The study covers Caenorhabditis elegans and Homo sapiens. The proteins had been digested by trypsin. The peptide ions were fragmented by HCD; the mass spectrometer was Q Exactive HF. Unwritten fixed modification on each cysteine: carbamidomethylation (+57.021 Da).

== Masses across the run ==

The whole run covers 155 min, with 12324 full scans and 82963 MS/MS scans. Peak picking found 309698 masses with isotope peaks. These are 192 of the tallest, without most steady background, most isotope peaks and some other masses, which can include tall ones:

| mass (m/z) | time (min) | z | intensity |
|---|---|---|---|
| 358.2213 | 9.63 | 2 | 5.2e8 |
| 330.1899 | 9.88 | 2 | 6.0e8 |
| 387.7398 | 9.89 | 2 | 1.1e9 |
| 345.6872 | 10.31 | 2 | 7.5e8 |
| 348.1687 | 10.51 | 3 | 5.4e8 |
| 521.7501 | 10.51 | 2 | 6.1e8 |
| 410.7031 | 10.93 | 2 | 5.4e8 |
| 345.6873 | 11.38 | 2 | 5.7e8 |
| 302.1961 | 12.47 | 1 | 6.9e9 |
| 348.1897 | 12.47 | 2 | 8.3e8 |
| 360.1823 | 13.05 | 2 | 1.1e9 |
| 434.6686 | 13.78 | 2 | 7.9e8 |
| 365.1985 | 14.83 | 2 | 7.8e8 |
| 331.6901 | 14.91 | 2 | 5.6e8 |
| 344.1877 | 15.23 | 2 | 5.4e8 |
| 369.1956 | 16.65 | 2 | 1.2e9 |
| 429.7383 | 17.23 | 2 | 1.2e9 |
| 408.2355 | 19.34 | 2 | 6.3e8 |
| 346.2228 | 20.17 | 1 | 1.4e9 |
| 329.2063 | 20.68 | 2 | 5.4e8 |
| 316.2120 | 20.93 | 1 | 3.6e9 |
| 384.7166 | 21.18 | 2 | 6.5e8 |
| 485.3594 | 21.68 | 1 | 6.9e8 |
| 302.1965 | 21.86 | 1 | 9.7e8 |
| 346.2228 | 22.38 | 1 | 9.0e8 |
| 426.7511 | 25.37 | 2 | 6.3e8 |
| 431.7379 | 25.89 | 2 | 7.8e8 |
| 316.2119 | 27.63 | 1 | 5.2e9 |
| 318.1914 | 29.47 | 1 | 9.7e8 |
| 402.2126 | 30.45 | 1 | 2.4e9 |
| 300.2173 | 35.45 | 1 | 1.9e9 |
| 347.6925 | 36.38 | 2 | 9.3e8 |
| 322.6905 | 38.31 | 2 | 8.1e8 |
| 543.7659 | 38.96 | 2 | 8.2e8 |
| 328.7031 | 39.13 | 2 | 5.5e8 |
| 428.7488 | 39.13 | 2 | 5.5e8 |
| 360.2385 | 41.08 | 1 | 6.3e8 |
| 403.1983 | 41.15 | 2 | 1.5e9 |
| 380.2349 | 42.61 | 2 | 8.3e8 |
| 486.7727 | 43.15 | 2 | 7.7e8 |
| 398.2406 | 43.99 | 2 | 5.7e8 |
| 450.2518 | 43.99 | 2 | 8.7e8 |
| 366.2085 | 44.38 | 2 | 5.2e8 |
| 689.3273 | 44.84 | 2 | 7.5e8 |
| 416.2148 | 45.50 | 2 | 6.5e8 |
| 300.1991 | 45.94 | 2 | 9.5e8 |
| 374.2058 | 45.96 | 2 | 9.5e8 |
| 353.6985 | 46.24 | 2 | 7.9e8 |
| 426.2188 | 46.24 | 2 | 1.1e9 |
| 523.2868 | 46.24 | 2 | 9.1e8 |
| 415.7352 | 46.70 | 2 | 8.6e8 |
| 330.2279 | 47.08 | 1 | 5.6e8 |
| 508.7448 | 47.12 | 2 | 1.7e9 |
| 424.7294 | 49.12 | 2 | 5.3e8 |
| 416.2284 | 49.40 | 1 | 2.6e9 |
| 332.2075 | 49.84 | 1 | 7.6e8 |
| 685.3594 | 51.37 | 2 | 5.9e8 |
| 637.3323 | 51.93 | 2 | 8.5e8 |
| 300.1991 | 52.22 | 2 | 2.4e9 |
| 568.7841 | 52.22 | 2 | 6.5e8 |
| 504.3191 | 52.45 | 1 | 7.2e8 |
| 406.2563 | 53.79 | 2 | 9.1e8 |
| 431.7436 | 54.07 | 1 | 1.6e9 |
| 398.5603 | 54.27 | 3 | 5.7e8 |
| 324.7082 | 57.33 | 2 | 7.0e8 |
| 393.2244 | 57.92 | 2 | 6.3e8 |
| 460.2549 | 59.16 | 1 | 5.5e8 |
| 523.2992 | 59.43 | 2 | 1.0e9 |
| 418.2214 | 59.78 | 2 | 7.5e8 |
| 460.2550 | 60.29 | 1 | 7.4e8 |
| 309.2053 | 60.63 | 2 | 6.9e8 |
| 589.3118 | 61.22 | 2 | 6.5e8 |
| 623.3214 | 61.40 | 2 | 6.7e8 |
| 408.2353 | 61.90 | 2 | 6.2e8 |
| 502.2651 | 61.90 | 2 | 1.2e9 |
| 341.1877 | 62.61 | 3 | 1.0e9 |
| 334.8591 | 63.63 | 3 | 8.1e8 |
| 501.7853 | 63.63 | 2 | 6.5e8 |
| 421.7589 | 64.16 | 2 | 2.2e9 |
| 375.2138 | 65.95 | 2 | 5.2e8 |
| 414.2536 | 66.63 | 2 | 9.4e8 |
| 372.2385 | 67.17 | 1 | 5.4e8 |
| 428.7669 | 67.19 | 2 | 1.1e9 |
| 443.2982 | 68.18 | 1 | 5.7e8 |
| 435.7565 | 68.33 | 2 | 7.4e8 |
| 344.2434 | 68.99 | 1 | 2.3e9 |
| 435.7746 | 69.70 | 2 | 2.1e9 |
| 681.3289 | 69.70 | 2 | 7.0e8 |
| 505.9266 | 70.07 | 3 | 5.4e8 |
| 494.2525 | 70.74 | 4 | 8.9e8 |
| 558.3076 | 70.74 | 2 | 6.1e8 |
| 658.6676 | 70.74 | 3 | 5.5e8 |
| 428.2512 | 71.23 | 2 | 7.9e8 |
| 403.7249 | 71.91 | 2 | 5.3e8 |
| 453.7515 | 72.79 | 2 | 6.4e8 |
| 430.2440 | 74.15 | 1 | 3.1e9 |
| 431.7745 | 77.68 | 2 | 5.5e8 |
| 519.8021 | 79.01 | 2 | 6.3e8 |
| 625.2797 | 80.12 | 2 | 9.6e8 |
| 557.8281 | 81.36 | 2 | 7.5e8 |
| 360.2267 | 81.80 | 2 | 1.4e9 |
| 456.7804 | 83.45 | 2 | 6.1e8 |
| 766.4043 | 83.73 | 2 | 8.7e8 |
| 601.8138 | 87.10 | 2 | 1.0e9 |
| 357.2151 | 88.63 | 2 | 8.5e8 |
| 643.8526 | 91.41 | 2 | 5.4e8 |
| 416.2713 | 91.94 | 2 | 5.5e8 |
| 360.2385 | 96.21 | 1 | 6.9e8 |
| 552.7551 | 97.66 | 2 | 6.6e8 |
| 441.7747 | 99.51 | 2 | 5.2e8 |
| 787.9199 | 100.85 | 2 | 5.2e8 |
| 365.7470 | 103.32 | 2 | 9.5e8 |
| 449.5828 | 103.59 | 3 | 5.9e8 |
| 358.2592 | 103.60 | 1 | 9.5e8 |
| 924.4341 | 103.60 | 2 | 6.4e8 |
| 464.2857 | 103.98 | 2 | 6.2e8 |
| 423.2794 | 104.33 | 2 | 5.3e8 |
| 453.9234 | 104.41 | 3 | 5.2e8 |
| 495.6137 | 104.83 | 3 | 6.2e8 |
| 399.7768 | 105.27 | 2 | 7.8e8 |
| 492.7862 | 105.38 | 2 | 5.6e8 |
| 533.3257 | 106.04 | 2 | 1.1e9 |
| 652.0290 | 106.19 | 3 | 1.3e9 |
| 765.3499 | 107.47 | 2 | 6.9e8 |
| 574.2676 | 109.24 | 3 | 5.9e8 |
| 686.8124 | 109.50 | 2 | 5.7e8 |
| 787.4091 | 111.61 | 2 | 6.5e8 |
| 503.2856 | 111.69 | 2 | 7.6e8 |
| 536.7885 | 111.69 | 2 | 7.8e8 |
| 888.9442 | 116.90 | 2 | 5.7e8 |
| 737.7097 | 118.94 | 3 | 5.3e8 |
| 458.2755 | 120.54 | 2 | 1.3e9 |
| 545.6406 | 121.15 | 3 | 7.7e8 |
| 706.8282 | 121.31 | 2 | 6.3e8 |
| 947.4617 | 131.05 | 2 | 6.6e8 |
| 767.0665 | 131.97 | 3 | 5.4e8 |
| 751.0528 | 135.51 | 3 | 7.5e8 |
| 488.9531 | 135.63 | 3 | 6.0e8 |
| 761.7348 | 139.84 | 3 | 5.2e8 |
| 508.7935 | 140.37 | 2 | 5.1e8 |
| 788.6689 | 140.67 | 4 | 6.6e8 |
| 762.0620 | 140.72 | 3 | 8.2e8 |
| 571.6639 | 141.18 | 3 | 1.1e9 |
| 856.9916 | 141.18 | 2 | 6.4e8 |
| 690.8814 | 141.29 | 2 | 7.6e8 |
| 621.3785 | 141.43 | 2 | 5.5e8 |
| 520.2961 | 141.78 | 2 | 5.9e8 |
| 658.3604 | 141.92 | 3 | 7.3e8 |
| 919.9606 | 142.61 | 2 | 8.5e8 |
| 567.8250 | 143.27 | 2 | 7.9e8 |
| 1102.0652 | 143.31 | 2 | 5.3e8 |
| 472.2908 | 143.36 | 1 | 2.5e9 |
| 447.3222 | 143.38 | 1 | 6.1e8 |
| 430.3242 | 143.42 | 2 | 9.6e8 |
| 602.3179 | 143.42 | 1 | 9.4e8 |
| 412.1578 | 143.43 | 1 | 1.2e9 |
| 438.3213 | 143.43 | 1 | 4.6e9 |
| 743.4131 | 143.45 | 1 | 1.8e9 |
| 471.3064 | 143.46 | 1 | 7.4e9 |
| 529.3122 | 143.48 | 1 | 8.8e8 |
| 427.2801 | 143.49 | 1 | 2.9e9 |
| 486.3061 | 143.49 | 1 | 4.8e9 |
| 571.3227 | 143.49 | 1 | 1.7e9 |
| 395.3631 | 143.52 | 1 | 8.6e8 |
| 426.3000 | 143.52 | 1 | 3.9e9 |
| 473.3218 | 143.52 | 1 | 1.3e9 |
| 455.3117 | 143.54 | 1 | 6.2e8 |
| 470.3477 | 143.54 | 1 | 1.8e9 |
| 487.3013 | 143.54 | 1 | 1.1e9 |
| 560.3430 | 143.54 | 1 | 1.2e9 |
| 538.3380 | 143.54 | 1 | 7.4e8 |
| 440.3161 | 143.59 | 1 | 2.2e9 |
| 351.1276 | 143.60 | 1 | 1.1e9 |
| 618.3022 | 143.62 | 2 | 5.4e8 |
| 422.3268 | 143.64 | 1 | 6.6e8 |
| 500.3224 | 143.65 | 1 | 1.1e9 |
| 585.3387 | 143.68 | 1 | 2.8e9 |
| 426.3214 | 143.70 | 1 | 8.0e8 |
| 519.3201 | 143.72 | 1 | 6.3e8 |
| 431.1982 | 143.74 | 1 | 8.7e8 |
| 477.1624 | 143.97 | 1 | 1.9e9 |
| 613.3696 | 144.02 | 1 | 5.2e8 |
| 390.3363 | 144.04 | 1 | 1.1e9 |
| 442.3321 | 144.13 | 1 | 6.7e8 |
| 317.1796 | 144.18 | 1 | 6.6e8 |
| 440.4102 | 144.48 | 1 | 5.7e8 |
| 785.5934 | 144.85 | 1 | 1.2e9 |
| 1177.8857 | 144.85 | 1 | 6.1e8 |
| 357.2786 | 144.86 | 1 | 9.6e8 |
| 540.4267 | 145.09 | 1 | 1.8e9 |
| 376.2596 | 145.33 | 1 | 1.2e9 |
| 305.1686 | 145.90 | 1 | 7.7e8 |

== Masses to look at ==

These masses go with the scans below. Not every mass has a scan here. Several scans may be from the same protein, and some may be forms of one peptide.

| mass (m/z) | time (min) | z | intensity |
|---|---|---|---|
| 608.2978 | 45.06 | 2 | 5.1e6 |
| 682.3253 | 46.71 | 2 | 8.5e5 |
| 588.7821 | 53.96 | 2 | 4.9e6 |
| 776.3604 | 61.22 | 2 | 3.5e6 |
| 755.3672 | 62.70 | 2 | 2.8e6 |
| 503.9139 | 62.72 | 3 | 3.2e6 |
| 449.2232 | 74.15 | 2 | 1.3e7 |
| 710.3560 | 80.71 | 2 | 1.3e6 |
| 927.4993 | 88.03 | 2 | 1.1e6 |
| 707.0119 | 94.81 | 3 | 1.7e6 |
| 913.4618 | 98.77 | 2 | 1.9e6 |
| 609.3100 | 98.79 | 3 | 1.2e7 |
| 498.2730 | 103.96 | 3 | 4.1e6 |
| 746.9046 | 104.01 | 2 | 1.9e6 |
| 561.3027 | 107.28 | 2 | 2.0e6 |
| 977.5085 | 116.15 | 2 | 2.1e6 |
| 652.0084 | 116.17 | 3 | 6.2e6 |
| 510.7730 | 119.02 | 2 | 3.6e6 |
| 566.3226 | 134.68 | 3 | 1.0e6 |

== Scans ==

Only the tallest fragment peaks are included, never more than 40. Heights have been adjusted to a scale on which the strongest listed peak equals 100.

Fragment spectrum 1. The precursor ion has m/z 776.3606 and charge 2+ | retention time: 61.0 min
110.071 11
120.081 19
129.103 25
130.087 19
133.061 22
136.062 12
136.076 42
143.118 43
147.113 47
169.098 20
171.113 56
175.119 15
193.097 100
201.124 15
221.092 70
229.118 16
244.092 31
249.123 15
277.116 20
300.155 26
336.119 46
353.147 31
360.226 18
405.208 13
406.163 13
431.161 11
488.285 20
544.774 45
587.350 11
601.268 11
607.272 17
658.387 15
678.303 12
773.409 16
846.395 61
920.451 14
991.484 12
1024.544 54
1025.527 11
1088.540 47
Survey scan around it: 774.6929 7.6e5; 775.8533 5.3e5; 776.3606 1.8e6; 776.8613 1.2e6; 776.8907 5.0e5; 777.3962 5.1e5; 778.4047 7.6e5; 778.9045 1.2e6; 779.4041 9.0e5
Best hit: GYDQPAM[Oxidation]DAVQNVK [99%]
From: EGF-like domain-containing protein (C09F9.2, O62055)
Marked peaks:
110.071 11 ?
120.081 19 ?
129.103 25 y1-H2O
130.087 19 y1-NH3
133.061 22 ?
136.062 12 ?
136.076 42 immonium Y
143.118 43 internal AV-CO
147.113 47 y1
169.098 20 internal PA
171.113 56 internal AV
175.119 15 ?
193.097 100 a2
201.124 15 ?
221.092 70 b2
229.118 16 ?
244.092 31 internal DQ
249.123 15 ?
277.116 20 ?
300.155 26 ?
336.119 46 b3
353.147 31 ?
360.226 18 y3
405.208 13 ?
406.163 13 ?
431.161 11 internal PAM[Oxidation]D
488.285 20 y4
544.774 45 y10++
587.350 11 y5
601.268 11 internal PAM[Oxidation]DAV
607.272 17 ?
658.387 15 y6
678.303 12 ?
773.409 16 y7
846.395 61 ?
920.451 14 y8
991.484 12 y9
1024.544 54 y10-CH4SO
1025.527 11 ?
1088.540 47 y10

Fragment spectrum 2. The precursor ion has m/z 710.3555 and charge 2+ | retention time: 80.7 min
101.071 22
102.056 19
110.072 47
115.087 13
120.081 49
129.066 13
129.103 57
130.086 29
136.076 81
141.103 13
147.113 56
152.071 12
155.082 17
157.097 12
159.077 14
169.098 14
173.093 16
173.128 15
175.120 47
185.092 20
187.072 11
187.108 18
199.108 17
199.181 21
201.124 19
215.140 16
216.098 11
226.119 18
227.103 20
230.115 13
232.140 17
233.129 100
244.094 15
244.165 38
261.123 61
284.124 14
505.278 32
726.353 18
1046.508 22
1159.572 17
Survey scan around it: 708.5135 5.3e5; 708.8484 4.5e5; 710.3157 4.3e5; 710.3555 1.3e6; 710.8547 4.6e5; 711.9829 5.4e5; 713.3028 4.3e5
Best hit: PYIDETIDQTPK [75%]; none of these [25%]
From: Hemicentin (him-4, G5EG33), if the peptide is right
Marked peaks:
101.071 22 immonium Q
102.056 19 immonium E
110.072 47 ?
115.087 13 ?
120.081 49 ?
129.066 13 ?
129.103 57 y1-H2O
130.086 29 y1-NH3
136.076 81 immonium Y
141.103 13 ?
147.113 56 y1
152.071 12 ?
155.082 17 ?
157.097 12 ?
159.077 14 ?
169.098 14 ?
173.093 16 ?
173.128 15 ?
175.120 47 ?
185.092 20 ?
187.072 11 ?
187.108 18 ?
199.108 17 ?
199.181 21 ?
201.124 19 ?
215.140 16 ?
216.098 11 ?
226.119 18 ?
227.103 20 ?
230.115 13 ?
232.140 17 ?
233.129 100 a2
244.094 15 ?
244.165 38 y2
261.123 61 b2
284.124 14 ?
505.278 32 ?
726.353 18 ?
1046.508 22 y9
1159.572 17 ?

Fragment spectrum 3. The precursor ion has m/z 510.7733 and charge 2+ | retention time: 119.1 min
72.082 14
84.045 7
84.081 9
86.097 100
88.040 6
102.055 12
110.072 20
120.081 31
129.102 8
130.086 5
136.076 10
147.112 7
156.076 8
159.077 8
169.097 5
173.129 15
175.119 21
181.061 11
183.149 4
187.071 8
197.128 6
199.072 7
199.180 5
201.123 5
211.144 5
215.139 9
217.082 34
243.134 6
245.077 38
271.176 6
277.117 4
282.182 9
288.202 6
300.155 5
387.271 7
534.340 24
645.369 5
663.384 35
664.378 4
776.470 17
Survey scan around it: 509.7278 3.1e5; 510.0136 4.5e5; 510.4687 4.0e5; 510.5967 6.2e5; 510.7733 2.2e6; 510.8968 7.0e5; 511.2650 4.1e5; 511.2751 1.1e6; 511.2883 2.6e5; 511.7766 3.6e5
Best hit: DEIEFVLR [99%]
From: EGF-like domain-containing protein (C09F9.2, O62055)
Marked peaks:
72.082 14 immonium V
84.045 7 immonium E-H2O
84.081 9 ?
86.097 100 immonium L/I
88.040 6 a1
102.055 12 immonium E
110.072 20 ?
120.081 31 immonium F
129.102 8 ?
130.086 5 ?
136.076 10 ?
147.112 7 ?
156.076 8 ?
159.077 8 ?
169.097 5 ?
173.129 15 ?
175.119 21 y1
181.061 11 ?
183.149 4 ?
187.071 8 ?
197.128 6 ?
199.072 7 ?
199.180 5 ?
201.123 5 ?
211.144 5 ?
215.139 9 internal EI-CO
217.082 34 a2
243.134 6 internal EI
245.077 38 b2
271.176 6 y2-NH3
277.117 4 internal EF
282.182 9 ?
288.202 6 y2
300.155 5 ?
387.271 7 y3
534.340 24 y4
645.369 5 y5-H2O
663.384 35 y5
664.378 4 ?
776.470 17 y6

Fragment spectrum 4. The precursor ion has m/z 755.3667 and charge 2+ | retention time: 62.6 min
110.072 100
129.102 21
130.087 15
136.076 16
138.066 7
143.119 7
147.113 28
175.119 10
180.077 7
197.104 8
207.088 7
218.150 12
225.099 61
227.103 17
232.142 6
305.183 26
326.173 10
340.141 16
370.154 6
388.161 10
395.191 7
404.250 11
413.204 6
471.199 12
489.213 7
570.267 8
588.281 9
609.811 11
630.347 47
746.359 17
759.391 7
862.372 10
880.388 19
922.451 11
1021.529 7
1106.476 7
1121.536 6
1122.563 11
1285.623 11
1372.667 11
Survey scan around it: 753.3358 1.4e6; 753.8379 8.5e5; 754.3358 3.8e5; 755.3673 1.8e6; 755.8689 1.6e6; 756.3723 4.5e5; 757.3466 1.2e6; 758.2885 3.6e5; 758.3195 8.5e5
Best hit: HSYTVYEPEVSAK [99%]
From: EGF-like domain-containing protein (C09F9.2, O62055)
Marked peaks:
110.072 100 immonium H
129.102 21 y1-H2O
130.087 15 y1-NH3
136.076 16 immonium Y
138.066 7 ?
143.119 7 ?
147.113 28 y1
175.119 10 ?
180.077 7 ?
197.104 8 a2
207.088 7 b2-H2O
218.150 12 y2
225.099 61 b2
227.103 17 internal EP
232.142 6 ?
305.183 26 y3
326.173 10 internal PEV
340.141 16 ?
370.154 6 b3-H2O
388.161 10 b3
395.191 7 ?
404.250 11 y4
413.204 6 internal PEVS
471.199 12 b4-H2O
489.213 7 b4
570.267 8 b5-H2O
588.281 9 b5
609.811 11 ?
630.347 47 y6
746.359 17 parent-H2O++
759.391 7 y7
862.372 10 b7-H2O
880.388 19 b7
922.451 11 y8
1021.529 7 y9
1106.476 7 b9
1121.536 6 ?
1122.563 11 y10
1285.623 11 y11
1372.667 11 y12

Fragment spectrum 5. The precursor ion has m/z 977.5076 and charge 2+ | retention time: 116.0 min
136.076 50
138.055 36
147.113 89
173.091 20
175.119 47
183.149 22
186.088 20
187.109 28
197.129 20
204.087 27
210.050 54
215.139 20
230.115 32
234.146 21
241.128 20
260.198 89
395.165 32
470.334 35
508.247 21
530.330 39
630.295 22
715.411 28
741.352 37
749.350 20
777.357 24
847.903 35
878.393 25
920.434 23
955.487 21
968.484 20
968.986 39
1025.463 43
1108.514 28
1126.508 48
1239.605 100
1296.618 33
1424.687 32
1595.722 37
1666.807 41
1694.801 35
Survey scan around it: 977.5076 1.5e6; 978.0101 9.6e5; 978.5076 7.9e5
Best hit: TRNEEFTFTLGQGNVIK [99%]
From: peptidylprolyl isomerase (fkb-1, Q20107)
Marked peaks:
136.076 50 ?
138.055 36 ?
147.113 89 y1
173.091 20 ?
175.119 47 ?
183.149 22 ?
186.088 20 internal GQ
187.109 28 ?
197.129 20 internal TL-H2O
204.087 27 ?
210.050 54 ?
215.139 20 internal TL
230.115 32 ?
234.146 21 ?
241.128 20 b2-NH3
260.198 89 y2
395.165 32 ?
470.334 35 ?
508.247 21 ?
530.330 39 y5
630.295 22 b5
715.411 28 y7
741.352 37 b13++
749.350 20 ?
777.357 24 b6
847.903 35 b15++
878.393 25 b7
920.434 23 ?
955.487 21 ?
968.484 20 parent-H2O++
968.986 39 parent-NH3++
1025.463 43 b8
1108.514 28 b9-H2O
1126.508 48 b9
1239.605 100 b10
1296.618 33 b11
1424.687 32 b12
1595.722 37 b14
1666.807 41 a15
1694.801 35 b15

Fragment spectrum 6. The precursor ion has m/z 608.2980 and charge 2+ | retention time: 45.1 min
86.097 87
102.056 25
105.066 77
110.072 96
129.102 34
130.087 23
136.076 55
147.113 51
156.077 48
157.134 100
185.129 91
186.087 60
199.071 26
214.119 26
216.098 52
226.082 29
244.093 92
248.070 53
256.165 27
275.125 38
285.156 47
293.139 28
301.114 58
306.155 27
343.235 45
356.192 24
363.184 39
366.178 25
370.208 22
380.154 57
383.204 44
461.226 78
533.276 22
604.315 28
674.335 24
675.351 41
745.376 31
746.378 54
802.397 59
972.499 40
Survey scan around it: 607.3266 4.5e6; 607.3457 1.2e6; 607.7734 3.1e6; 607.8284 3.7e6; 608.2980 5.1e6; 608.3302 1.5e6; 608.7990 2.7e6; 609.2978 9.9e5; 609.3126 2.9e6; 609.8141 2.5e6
Best hit: NEGISEENPVK [99%]
From: RNA helicase (ddx-46, Q965K2)
Marked peaks:
86.097 87 immonium L/I
102.056 25 immonium E
105.066 77 ?
110.072 96 ?
129.102 34 y1-H2O
130.087 23 y1-NH3
136.076 55 ?
147.113 51 y1
156.077 48 ?
157.134 100 ?
185.129 91 ?
186.087 60 ?
199.071 26 ?
214.119 26 ?
216.098 52 a2
226.082 29 b2-H2O
244.093 92 b2
248.070 53 ?
256.165 27 ?
275.125 38 ?
285.156 47 ?
293.139 28 ?
301.114 58 b3
306.155 27 ?
343.235 45 y3
356.192 24 ?
363.184 39 ?
366.178 25 ?
370.208 22 ?
380.154 57 ?
383.204 44 ?
461.226 78 ?
533.276 22 ?
604.315 28 ?
674.335 24 ?
675.351 41 ?
745.376 31 ?
746.378 54 ?
802.397 59 y7
972.499 40 y9
Looks chimeric with: AIANVAAAAPAHH (2+), giving y1 156.077, b2 185.129, b3 256.165, b4 370.208, y4 461.226, y7 674.335, y8 745.376

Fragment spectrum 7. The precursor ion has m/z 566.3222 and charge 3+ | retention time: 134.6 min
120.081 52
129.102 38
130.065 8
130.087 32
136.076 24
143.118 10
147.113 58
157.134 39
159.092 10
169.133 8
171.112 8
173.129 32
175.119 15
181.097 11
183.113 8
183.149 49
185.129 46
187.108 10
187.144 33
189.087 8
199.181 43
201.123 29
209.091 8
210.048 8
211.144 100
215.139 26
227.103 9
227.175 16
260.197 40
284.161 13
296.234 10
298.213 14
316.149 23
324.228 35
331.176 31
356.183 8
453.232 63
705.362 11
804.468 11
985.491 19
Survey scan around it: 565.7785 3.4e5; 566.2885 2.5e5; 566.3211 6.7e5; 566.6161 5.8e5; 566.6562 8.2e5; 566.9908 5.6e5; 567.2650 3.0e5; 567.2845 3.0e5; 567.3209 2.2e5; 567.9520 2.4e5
Best hit: LAILSTIDSAHISDIK [90%]
From: RAD50-interacting protein 1 (CELE_Y49E10.21, E1B6W2)
Marked peaks:
120.081 52 ?
129.102 38 y1-H2O
130.065 8 ?
130.087 32 y1-NH3
136.076 24 ?
143.118 10 ?
147.113 58 y1
157.134 39 a2
159.092 10 ?
169.133 8 ?
171.112 8 ?
173.129 32 ?
175.119 15 ?
181.097 11 ?
183.113 8 ?
183.149 49 ?
185.129 46 b2
187.108 10 ?
187.144 33 ?
189.087 8 ?
199.181 43 ?
201.123 29 ?
209.091 8 ?
210.048 8 ?
211.144 100 ?
215.139 26 ?
227.103 9 ?
227.175 16 ?
260.197 40 y2
284.161 13 ?
296.234 10 ?
298.213 14 b3
316.149 23 internal IDS
324.228 35 ?
331.176 31 ?
356.183 8 ?
453.232 63 ?
705.362 11 ?
804.468 11 ?
985.491 19 y9

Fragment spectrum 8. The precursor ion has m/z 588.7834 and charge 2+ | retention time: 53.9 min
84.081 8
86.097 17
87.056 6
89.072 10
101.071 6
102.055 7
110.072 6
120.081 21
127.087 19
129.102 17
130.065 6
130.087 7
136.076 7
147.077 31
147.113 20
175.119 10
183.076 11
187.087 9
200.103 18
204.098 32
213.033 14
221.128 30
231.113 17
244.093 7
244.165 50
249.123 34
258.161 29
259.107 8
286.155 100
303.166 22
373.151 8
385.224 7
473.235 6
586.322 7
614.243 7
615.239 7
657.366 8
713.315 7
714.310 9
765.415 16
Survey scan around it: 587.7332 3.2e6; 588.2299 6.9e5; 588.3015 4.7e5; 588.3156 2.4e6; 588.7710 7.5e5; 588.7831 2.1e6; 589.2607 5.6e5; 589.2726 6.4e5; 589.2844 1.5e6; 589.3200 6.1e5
Best hit: EFNEALNDPK [99%]
From: EGF-like domain-containing protein (C09F9.2, O62055)
Marked peaks:
84.081 8 immonium K-NH3
86.097 17 immonium L/I
87.056 6 immonium N
89.072 10 ?
101.071 6 ?
102.055 7 a1
110.072 6 ?
120.081 21 immonium F
127.087 19 ?
129.102 17 y1-H2O
130.065 6 ?
130.087 7 y1-NH3
136.076 7 ?
147.077 31 ?
147.113 20 y1
175.119 10 ?
183.076 11 ?
187.087 9 ?
200.103 18 ?
204.098 32 ?
213.033 14 ?
221.128 30 ?
231.113 17 ?
244.093 7 ?
244.165 50 y2
249.123 34 a2
258.161 29 ?
259.107 8 b2-H2O
286.155 100 ?
303.166 22 ?
373.151 8 b3-H2O
385.224 7 ?
473.235 6 y4
586.322 7 y5
614.243 7 ?
615.239 7 ?
657.366 8 ?
713.315 7 ?
714.310 9 ?
765.415 16 ?

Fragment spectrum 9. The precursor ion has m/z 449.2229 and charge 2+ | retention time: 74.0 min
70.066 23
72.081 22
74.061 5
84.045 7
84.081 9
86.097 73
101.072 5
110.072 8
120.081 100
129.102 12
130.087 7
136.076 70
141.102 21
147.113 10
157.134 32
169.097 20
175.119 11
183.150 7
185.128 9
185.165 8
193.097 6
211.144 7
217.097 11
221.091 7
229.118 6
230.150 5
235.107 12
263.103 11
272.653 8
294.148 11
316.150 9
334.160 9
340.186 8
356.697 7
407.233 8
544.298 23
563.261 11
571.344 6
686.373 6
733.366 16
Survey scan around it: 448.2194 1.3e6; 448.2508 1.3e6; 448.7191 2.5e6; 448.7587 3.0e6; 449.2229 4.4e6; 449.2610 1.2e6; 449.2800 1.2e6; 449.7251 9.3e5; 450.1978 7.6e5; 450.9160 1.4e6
Best hit: FDVELM[Oxidation]K [98%]
From: peptidylprolyl isomerase (fkb-1, Q20107)
Marked peaks:
70.066 23 ?
72.081 22 immonium V
74.061 5 ?
84.045 7 immonium E-H2O
84.081 9 immonium K-NH3
86.097 73 immonium L/I
101.072 5 ?
110.072 8 ?
120.081 100 immonium F
129.102 12 y1-H2O
130.087 7 y1-NH3
136.076 70 ?
141.102 21 ?
147.113 10 y1
157.134 32 ?
169.097 20 ?
175.119 11 ?
183.150 7 ?
185.128 9 ?
185.165 8 ?
193.097 6 ?
211.144 7 ?
217.097 11 ?
221.091 7 ?
229.118 6 ?
230.150 5 y2-CH4SO
235.107 12 a2
263.103 11 b2
272.653 8 ?
294.148 11 y2
316.150 9 ?
334.160 9 ?
340.186 8 ?
356.697 7 ?
407.233 8 y3
544.298 23 ?
563.261 11 ?
571.344 6 y5-CH4SO
686.373 6 y6-CH4SO
733.366 16 ?

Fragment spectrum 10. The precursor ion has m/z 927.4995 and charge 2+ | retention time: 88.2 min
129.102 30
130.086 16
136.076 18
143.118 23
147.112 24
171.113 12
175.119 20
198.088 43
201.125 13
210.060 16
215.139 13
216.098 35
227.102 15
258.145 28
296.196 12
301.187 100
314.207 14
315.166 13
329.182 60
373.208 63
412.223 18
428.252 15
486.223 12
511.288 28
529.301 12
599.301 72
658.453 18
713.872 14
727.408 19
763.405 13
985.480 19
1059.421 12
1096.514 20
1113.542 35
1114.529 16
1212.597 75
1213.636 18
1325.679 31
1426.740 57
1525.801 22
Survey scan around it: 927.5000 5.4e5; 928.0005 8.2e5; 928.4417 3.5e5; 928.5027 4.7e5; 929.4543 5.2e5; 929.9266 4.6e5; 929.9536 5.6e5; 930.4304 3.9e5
Best hit: ASGIVTIVQEEKPEPEK [99%]
From: RNA helicase (ddx-46, Q965K2)
Marked peaks:
129.102 30 y1-H2O
130.086 16 y1-NH3
136.076 18 ?
143.118 23 internal GI-CO
147.112 24 y1
171.113 12 internal GI
175.119 20 ?
198.088 43 b3-H2O
201.125 13 internal VT
210.060 16 ?
215.139 13 internal TI
216.098 35 b3
227.102 15 internal PE
258.145 28 y2-H2O
296.196 12 internal IVT-H2O
301.187 100 a4
314.207 14 internal IVT
315.166 13 ?
329.182 60 b4
373.208 63 y3
412.223 18 ?
428.252 15 b5
486.223 12 ?
511.288 28 b6-H2O
529.301 12 b6
599.301 72 y5
658.453 18 ?
713.872 14 y12++
727.408 19 ?
763.405 13 y13++
985.480 19 y8
1059.421 12 ?
1096.514 20 y9-NH3
1113.542 35 y9
1114.529 16 ?
1212.597 75 y10
1213.636 18 ?
1325.679 31 y11
1426.740 57 y12
1525.801 22 y13

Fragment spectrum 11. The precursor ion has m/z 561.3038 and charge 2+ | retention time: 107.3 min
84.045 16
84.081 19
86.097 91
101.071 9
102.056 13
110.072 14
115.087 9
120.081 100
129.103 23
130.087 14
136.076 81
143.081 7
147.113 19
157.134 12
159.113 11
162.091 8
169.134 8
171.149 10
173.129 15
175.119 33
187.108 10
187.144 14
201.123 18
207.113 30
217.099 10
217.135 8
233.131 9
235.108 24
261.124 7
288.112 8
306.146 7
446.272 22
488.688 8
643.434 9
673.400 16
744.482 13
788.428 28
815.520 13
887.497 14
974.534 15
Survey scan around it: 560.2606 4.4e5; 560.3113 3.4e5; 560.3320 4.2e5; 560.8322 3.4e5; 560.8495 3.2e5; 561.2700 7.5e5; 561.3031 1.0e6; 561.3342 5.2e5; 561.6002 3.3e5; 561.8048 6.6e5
Best hit: FSVDNLGTLR [99%]
From: Hemicentin (him-4, G5EG33)
Marked peaks:
84.045 16 ?
84.081 19 ?
86.097 91 immonium L/I
101.071 9 ?
102.056 13 ?
110.072 14 ?
115.087 9 ?
120.081 100 immonium F
129.103 23 ?
130.087 14 ?
136.076 81 ?
143.081 7 ?
147.113 19 ?
157.134 12 ?
159.113 11 internal SV-CO
162.091 8 ?
169.134 8 ?
171.149 10 ?
173.129 15 ?
175.119 33 y1
187.108 10 internal SV
187.144 14 ?
201.123 18 ?
207.113 30 a2
217.099 10 b2-H2O
217.135 8 ?
233.131 9 ?
235.108 24 b2
261.124 7 ?
288.112 8 ?
306.146 7 ?
446.272 22 y4
488.688 8 ?
643.434 9 ?
673.400 16 y6
744.482 13 ?
788.428 28 y7
815.520 13 ?
887.497 14 y8
974.534 15 y9

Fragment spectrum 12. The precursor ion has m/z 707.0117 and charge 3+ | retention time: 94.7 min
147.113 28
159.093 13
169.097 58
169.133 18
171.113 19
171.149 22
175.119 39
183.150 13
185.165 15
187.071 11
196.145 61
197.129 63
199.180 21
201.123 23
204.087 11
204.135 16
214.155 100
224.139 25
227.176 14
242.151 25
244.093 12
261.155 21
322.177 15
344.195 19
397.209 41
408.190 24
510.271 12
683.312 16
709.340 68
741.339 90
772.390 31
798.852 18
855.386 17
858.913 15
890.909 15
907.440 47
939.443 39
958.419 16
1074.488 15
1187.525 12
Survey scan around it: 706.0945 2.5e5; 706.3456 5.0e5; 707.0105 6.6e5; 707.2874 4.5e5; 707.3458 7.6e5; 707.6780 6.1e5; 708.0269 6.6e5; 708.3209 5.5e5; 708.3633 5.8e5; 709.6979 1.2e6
Best hit: QLPAIDPADRQDIYDM[Oxidation]GGK [99%]
From: EGF-like domain-containing protein (C09F9.2, O62055)
Marked peaks:
147.113 28 y1
159.093 13 ?
169.097 58 ?
169.133 18 ?
171.113 19 ?
171.149 22 ?
175.119 39 ?
183.150 13 ?
185.165 15 ?
187.071 11 ?
196.145 61 ?
197.129 63 ?
199.180 21 ?
201.123 23 ?
204.087 11 ?
204.135 16 y2
214.155 100 a2
224.139 25 b2-H2O
227.176 14 ?
242.151 25 b2
244.093 12 ?
261.155 21 y3
322.177 15 b3-NH3
344.195 19 y4-CH4SO
397.209 41 internal PAID
408.190 24 y4
510.271 12 ?
683.312 16 internal PADRQD
709.340 68 y13-CH4SO++
741.339 90 y13++
772.390 31 ?
798.852 18 y14++
855.386 17 y15++
858.913 15 y16-CH4SO++
890.909 15 y16++
907.440 47 y17-CH4SO++
939.443 39 y17++
958.419 16 ?
1074.488 15 ?
1187.525 12 ?

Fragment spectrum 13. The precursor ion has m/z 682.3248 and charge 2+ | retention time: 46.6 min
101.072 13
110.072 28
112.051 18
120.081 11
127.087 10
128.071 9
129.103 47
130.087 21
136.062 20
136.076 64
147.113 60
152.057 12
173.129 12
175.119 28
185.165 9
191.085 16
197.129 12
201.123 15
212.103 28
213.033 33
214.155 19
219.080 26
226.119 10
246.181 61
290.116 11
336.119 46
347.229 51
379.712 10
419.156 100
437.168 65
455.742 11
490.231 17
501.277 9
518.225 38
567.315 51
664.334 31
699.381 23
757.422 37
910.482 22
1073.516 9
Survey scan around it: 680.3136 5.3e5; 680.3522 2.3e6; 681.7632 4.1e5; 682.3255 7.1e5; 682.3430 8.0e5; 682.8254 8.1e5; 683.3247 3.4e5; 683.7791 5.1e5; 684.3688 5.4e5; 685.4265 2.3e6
Best hit: M[Oxidation]AANSDPSGELVR with an M+1 precursor [50%]; none of these [50%]
From: RAD50-interacting protein 1 (CELE_Y49E10.21, E1B6W2), if the peptide is right
Marked peaks:
101.072 13 ?
110.072 28 ?
112.051 18 ?
120.081 11 ?
127.087 10 ?
128.071 9 ?
129.103 47 ?
130.087 21 ?
136.062 20 ?
136.076 64 ?
147.113 60 ?
152.057 12 ?
173.129 12 ?
175.119 28 y1
185.165 9 ?
191.085 16 a2
197.129 12 ?
201.123 15 ?
212.103 28 ?
213.033 33 ?
214.155 19 ?
219.080 26 b2
226.119 10 b3-CH4SO
246.181 61 ?
290.116 11 b3
336.119 46 ?
347.229 51 ?
379.712 10 ?
419.156 100 ?
437.168 65 ?
455.742 11 ?
490.231 17 ?
501.277 9 ?
518.225 38 ?
567.315 51 ?
664.334 31 ?
699.381 23 ?
757.422 37 y7
910.482 22 ?
1073.516 9 y10

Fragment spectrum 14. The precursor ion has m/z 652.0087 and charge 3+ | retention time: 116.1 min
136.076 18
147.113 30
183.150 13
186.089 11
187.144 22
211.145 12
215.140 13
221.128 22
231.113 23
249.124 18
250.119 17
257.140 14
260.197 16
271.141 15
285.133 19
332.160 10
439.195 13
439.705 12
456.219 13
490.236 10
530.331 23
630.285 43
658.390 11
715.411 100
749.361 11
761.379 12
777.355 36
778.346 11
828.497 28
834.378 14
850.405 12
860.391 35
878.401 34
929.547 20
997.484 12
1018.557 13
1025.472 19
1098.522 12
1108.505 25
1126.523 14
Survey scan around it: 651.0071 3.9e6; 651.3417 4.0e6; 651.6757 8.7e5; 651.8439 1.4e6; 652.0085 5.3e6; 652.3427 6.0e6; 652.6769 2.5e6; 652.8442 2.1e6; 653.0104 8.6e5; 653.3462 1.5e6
The same neutral mass as scan 5, at another charge and at about the same time. Shared peaks include scan 5's b6, b7, b8, b9, y1, y2, y5 and y7.
Best hit: TRNEEFTFTLGQGNVIK [99%]
From: peptidylprolyl isomerase (fkb-1, Q20107)
Marked peaks:
136.076 18 ?
147.113 30 y1
183.150 13 ?
186.089 11 internal GQ
187.144 22 internal TL-CO
211.145 12 ?
215.140 13 internal TL
221.128 22 internal FT-CO
231.113 23 internal FT-H2O
249.124 18 internal FT
250.119 17 ?
257.140 14 ?
260.197 16 y2
271.141 15 internal GNV
285.133 19 ?
332.160 10 ?
439.195 13 ?
439.705 12 b7++
456.219 13 ?
490.236 10 ?
530.331 23 y5
630.285 43 b5
658.390 11 y6
715.411 100 y7
749.361 11 a6
761.379 12 ?
777.355 36 b6
778.346 11 ?
828.497 28 y8
834.378 14 ?
850.405 12 a7
860.391 35 b7-H2O
878.401 34 b7
929.547 20 y9
997.484 12 ?
1018.557 13 ?
1025.472 19 b8
1098.522 12 a9
1108.505 25 b9-H2O
1126.523 14 b9

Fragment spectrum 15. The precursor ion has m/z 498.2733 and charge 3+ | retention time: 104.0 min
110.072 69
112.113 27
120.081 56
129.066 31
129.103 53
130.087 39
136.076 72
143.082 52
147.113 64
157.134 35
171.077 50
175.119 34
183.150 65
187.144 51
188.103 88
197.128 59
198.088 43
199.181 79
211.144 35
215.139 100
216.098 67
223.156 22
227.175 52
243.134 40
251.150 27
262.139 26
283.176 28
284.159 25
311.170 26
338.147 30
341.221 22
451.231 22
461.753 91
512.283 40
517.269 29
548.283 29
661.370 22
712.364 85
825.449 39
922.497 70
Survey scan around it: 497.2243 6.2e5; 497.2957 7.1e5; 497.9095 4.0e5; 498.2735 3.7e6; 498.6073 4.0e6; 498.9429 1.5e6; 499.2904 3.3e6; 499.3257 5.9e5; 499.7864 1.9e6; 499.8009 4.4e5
Best hit: NTILEPLAEHIDK [99%]
From: Uncharacterized protein B0464.6 (B0464.6, Q03564)
Marked peaks:
110.072 69 immonium H
112.113 27 ?
120.081 56 ?
129.066 31 ?
129.103 53 y1-H2O
130.087 39 y1-NH3
136.076 72 ?
143.082 52 ?
147.113 64 y1
157.134 35 ?
171.077 50 ?
175.119 34 ?
183.150 65 internal PL-CO
187.144 51 internal TI-CO
188.103 88 a2
197.128 59 internal TI-H2O
198.088 43 b2-H2O
199.181 79 internal IL-CO
211.144 35 internal PL
215.139 100 internal TI
216.098 67 b2
223.156 22 internal HI-CO
227.175 52 internal IL
243.134 40 internal LE
251.150 27 internal HI
262.139 26 y2
283.176 28 ?
284.159 25 ?
311.170 26 b3-H2O
338.147 30 internal AEH
341.221 22 ?
451.231 22 internal LAEH
461.753 91 y8++
512.283 40 y4
517.269 29 y9-H2O++
548.283 29 internal PLAEH
661.370 22 internal PLAEHI
712.364 85 y6
825.449 39 y7
922.497 70 y8

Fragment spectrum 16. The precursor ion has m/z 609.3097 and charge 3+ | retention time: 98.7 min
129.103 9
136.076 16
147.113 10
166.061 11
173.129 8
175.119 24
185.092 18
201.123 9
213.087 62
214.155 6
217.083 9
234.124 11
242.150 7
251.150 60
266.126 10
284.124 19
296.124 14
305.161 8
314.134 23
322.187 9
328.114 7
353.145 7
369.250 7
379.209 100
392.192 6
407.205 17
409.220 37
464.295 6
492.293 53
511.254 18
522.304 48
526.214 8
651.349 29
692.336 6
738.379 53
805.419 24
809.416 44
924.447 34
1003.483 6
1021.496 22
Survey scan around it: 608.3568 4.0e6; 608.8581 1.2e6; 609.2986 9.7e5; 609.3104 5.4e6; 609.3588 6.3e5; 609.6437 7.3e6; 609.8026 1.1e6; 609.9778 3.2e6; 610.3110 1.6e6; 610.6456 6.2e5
Best hit: IHQLPTDPDASEISFR [99%]
From: NADH dehydrogenase [ubiquinone] 1 alpha subcomplex subunit 1 (B0205.13, Q336L1)
Marked peaks:
129.103 9 ?
136.076 16 ?
147.113 10 ?
166.061 11 ?
173.129 8 internal IS-CO
175.119 24 y1
185.092 18 internal DP-CO
201.123 9 internal IS
213.087 62 internal DP
214.155 6 internal QL-CO
217.083 9 internal TD
234.124 11 ?
242.150 7 internal QL
251.150 60 b2
266.126 10 internal HQ
284.124 19 internal PDA
296.124 14 internal PTD-H2O
305.161 8 y2-NH3
314.134 23 internal PTD
322.187 9 y2
328.114 7 internal DPD
353.145 7 ?
369.250 7 ?
379.209 100 b3
392.192 6 y3-NH3
407.205 17 ?
409.220 37 y3
464.295 6 a4
492.293 53 b4
511.254 18 y9++
522.304 48 y4
526.214 8 internal PTDPD
651.349 29 y5
692.336 6 ?
738.379 53 y6
805.419 24 b7
809.416 44 y7
924.447 34 y8
1003.483 6 y9-H2O
1021.496 22 y9

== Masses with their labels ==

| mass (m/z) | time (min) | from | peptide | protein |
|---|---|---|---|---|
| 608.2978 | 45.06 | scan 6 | NEGISEENPVK | ddx-46 |
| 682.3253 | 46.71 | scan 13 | M[Oxidation]AANSDPSGELVR with an M+1 precursor (uncertain) | RAD50-interacting protein 1 (E1B6W2), if the peptide is right |
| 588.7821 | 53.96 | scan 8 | EFNEALNDPK | C09F9.2 |
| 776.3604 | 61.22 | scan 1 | GYDQPAM[Oxidation]DAVQNVK | C09F9.2 |
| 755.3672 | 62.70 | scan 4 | HSYTVYEPEVSAK | C09F9.2 |
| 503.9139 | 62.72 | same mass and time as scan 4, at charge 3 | HSYTVYEPEVSAK | C09F9.2 |
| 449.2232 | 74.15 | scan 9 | FDVELM[Oxidation]K | fkb-1 |
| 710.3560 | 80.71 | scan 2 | PYIDETIDQTPK (uncertain) | him-4, if the peptide is right |
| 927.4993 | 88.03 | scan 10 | ASGIVTIVQEEKPEPEK | ddx-46 |
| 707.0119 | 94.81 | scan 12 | QLPAIDPADRQDIYDM[Oxidation]GGK | C09F9.2 |
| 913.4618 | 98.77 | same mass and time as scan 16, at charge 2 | IHQLPTDPDASEISFR | NADH dehydrogenase [ubiquinone] 1 alpha subcomplex subunit 1 (Q336L1) |
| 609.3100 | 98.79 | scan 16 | IHQLPTDPDASEISFR | NADH dehydrogenase [ubiquinone] 1 alpha subcomplex subunit 1 (Q336L1) |
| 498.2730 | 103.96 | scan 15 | NTILEPLAEHIDK | B0464.6 |
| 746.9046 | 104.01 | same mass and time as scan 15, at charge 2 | NTILEPLAEHIDK | B0464.6 |
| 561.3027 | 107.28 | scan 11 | FSVDNLGTLR | him-4 |
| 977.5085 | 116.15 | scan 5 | TRNEEFTFTLGQGNVIK | fkb-1 |
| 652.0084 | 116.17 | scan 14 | TRNEEFTFTLGQGNVIK | fkb-1 |
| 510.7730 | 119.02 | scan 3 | DEIEFVLR | C09F9.2 |
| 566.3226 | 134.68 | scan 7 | LAILSTIDSAHISDIK | RAD50-interacting protein 1 (E1B6W2) |

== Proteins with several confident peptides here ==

- Scans 1, 3, 4, 8 and 12: 5 peptides of EGF-like domain-containing protein (C09F9.2, O62055). These scans cover residues 252-259, 656-669, 842-860, 1330-1342 and 1355-1364 of its 1642 residues.
- Scans 5, 9 and 14: 2 peptides of peptidylprolyl isomerase (fkb-1, Q20107). These scans cover residues 67-83 and 125-131 of its 139 residues.
- Scans 6 and 10: 2 peptides of RNA helicase (ddx-46, Q965K2). These scans cover residues 152-162 and 201-217 of its 970 residues.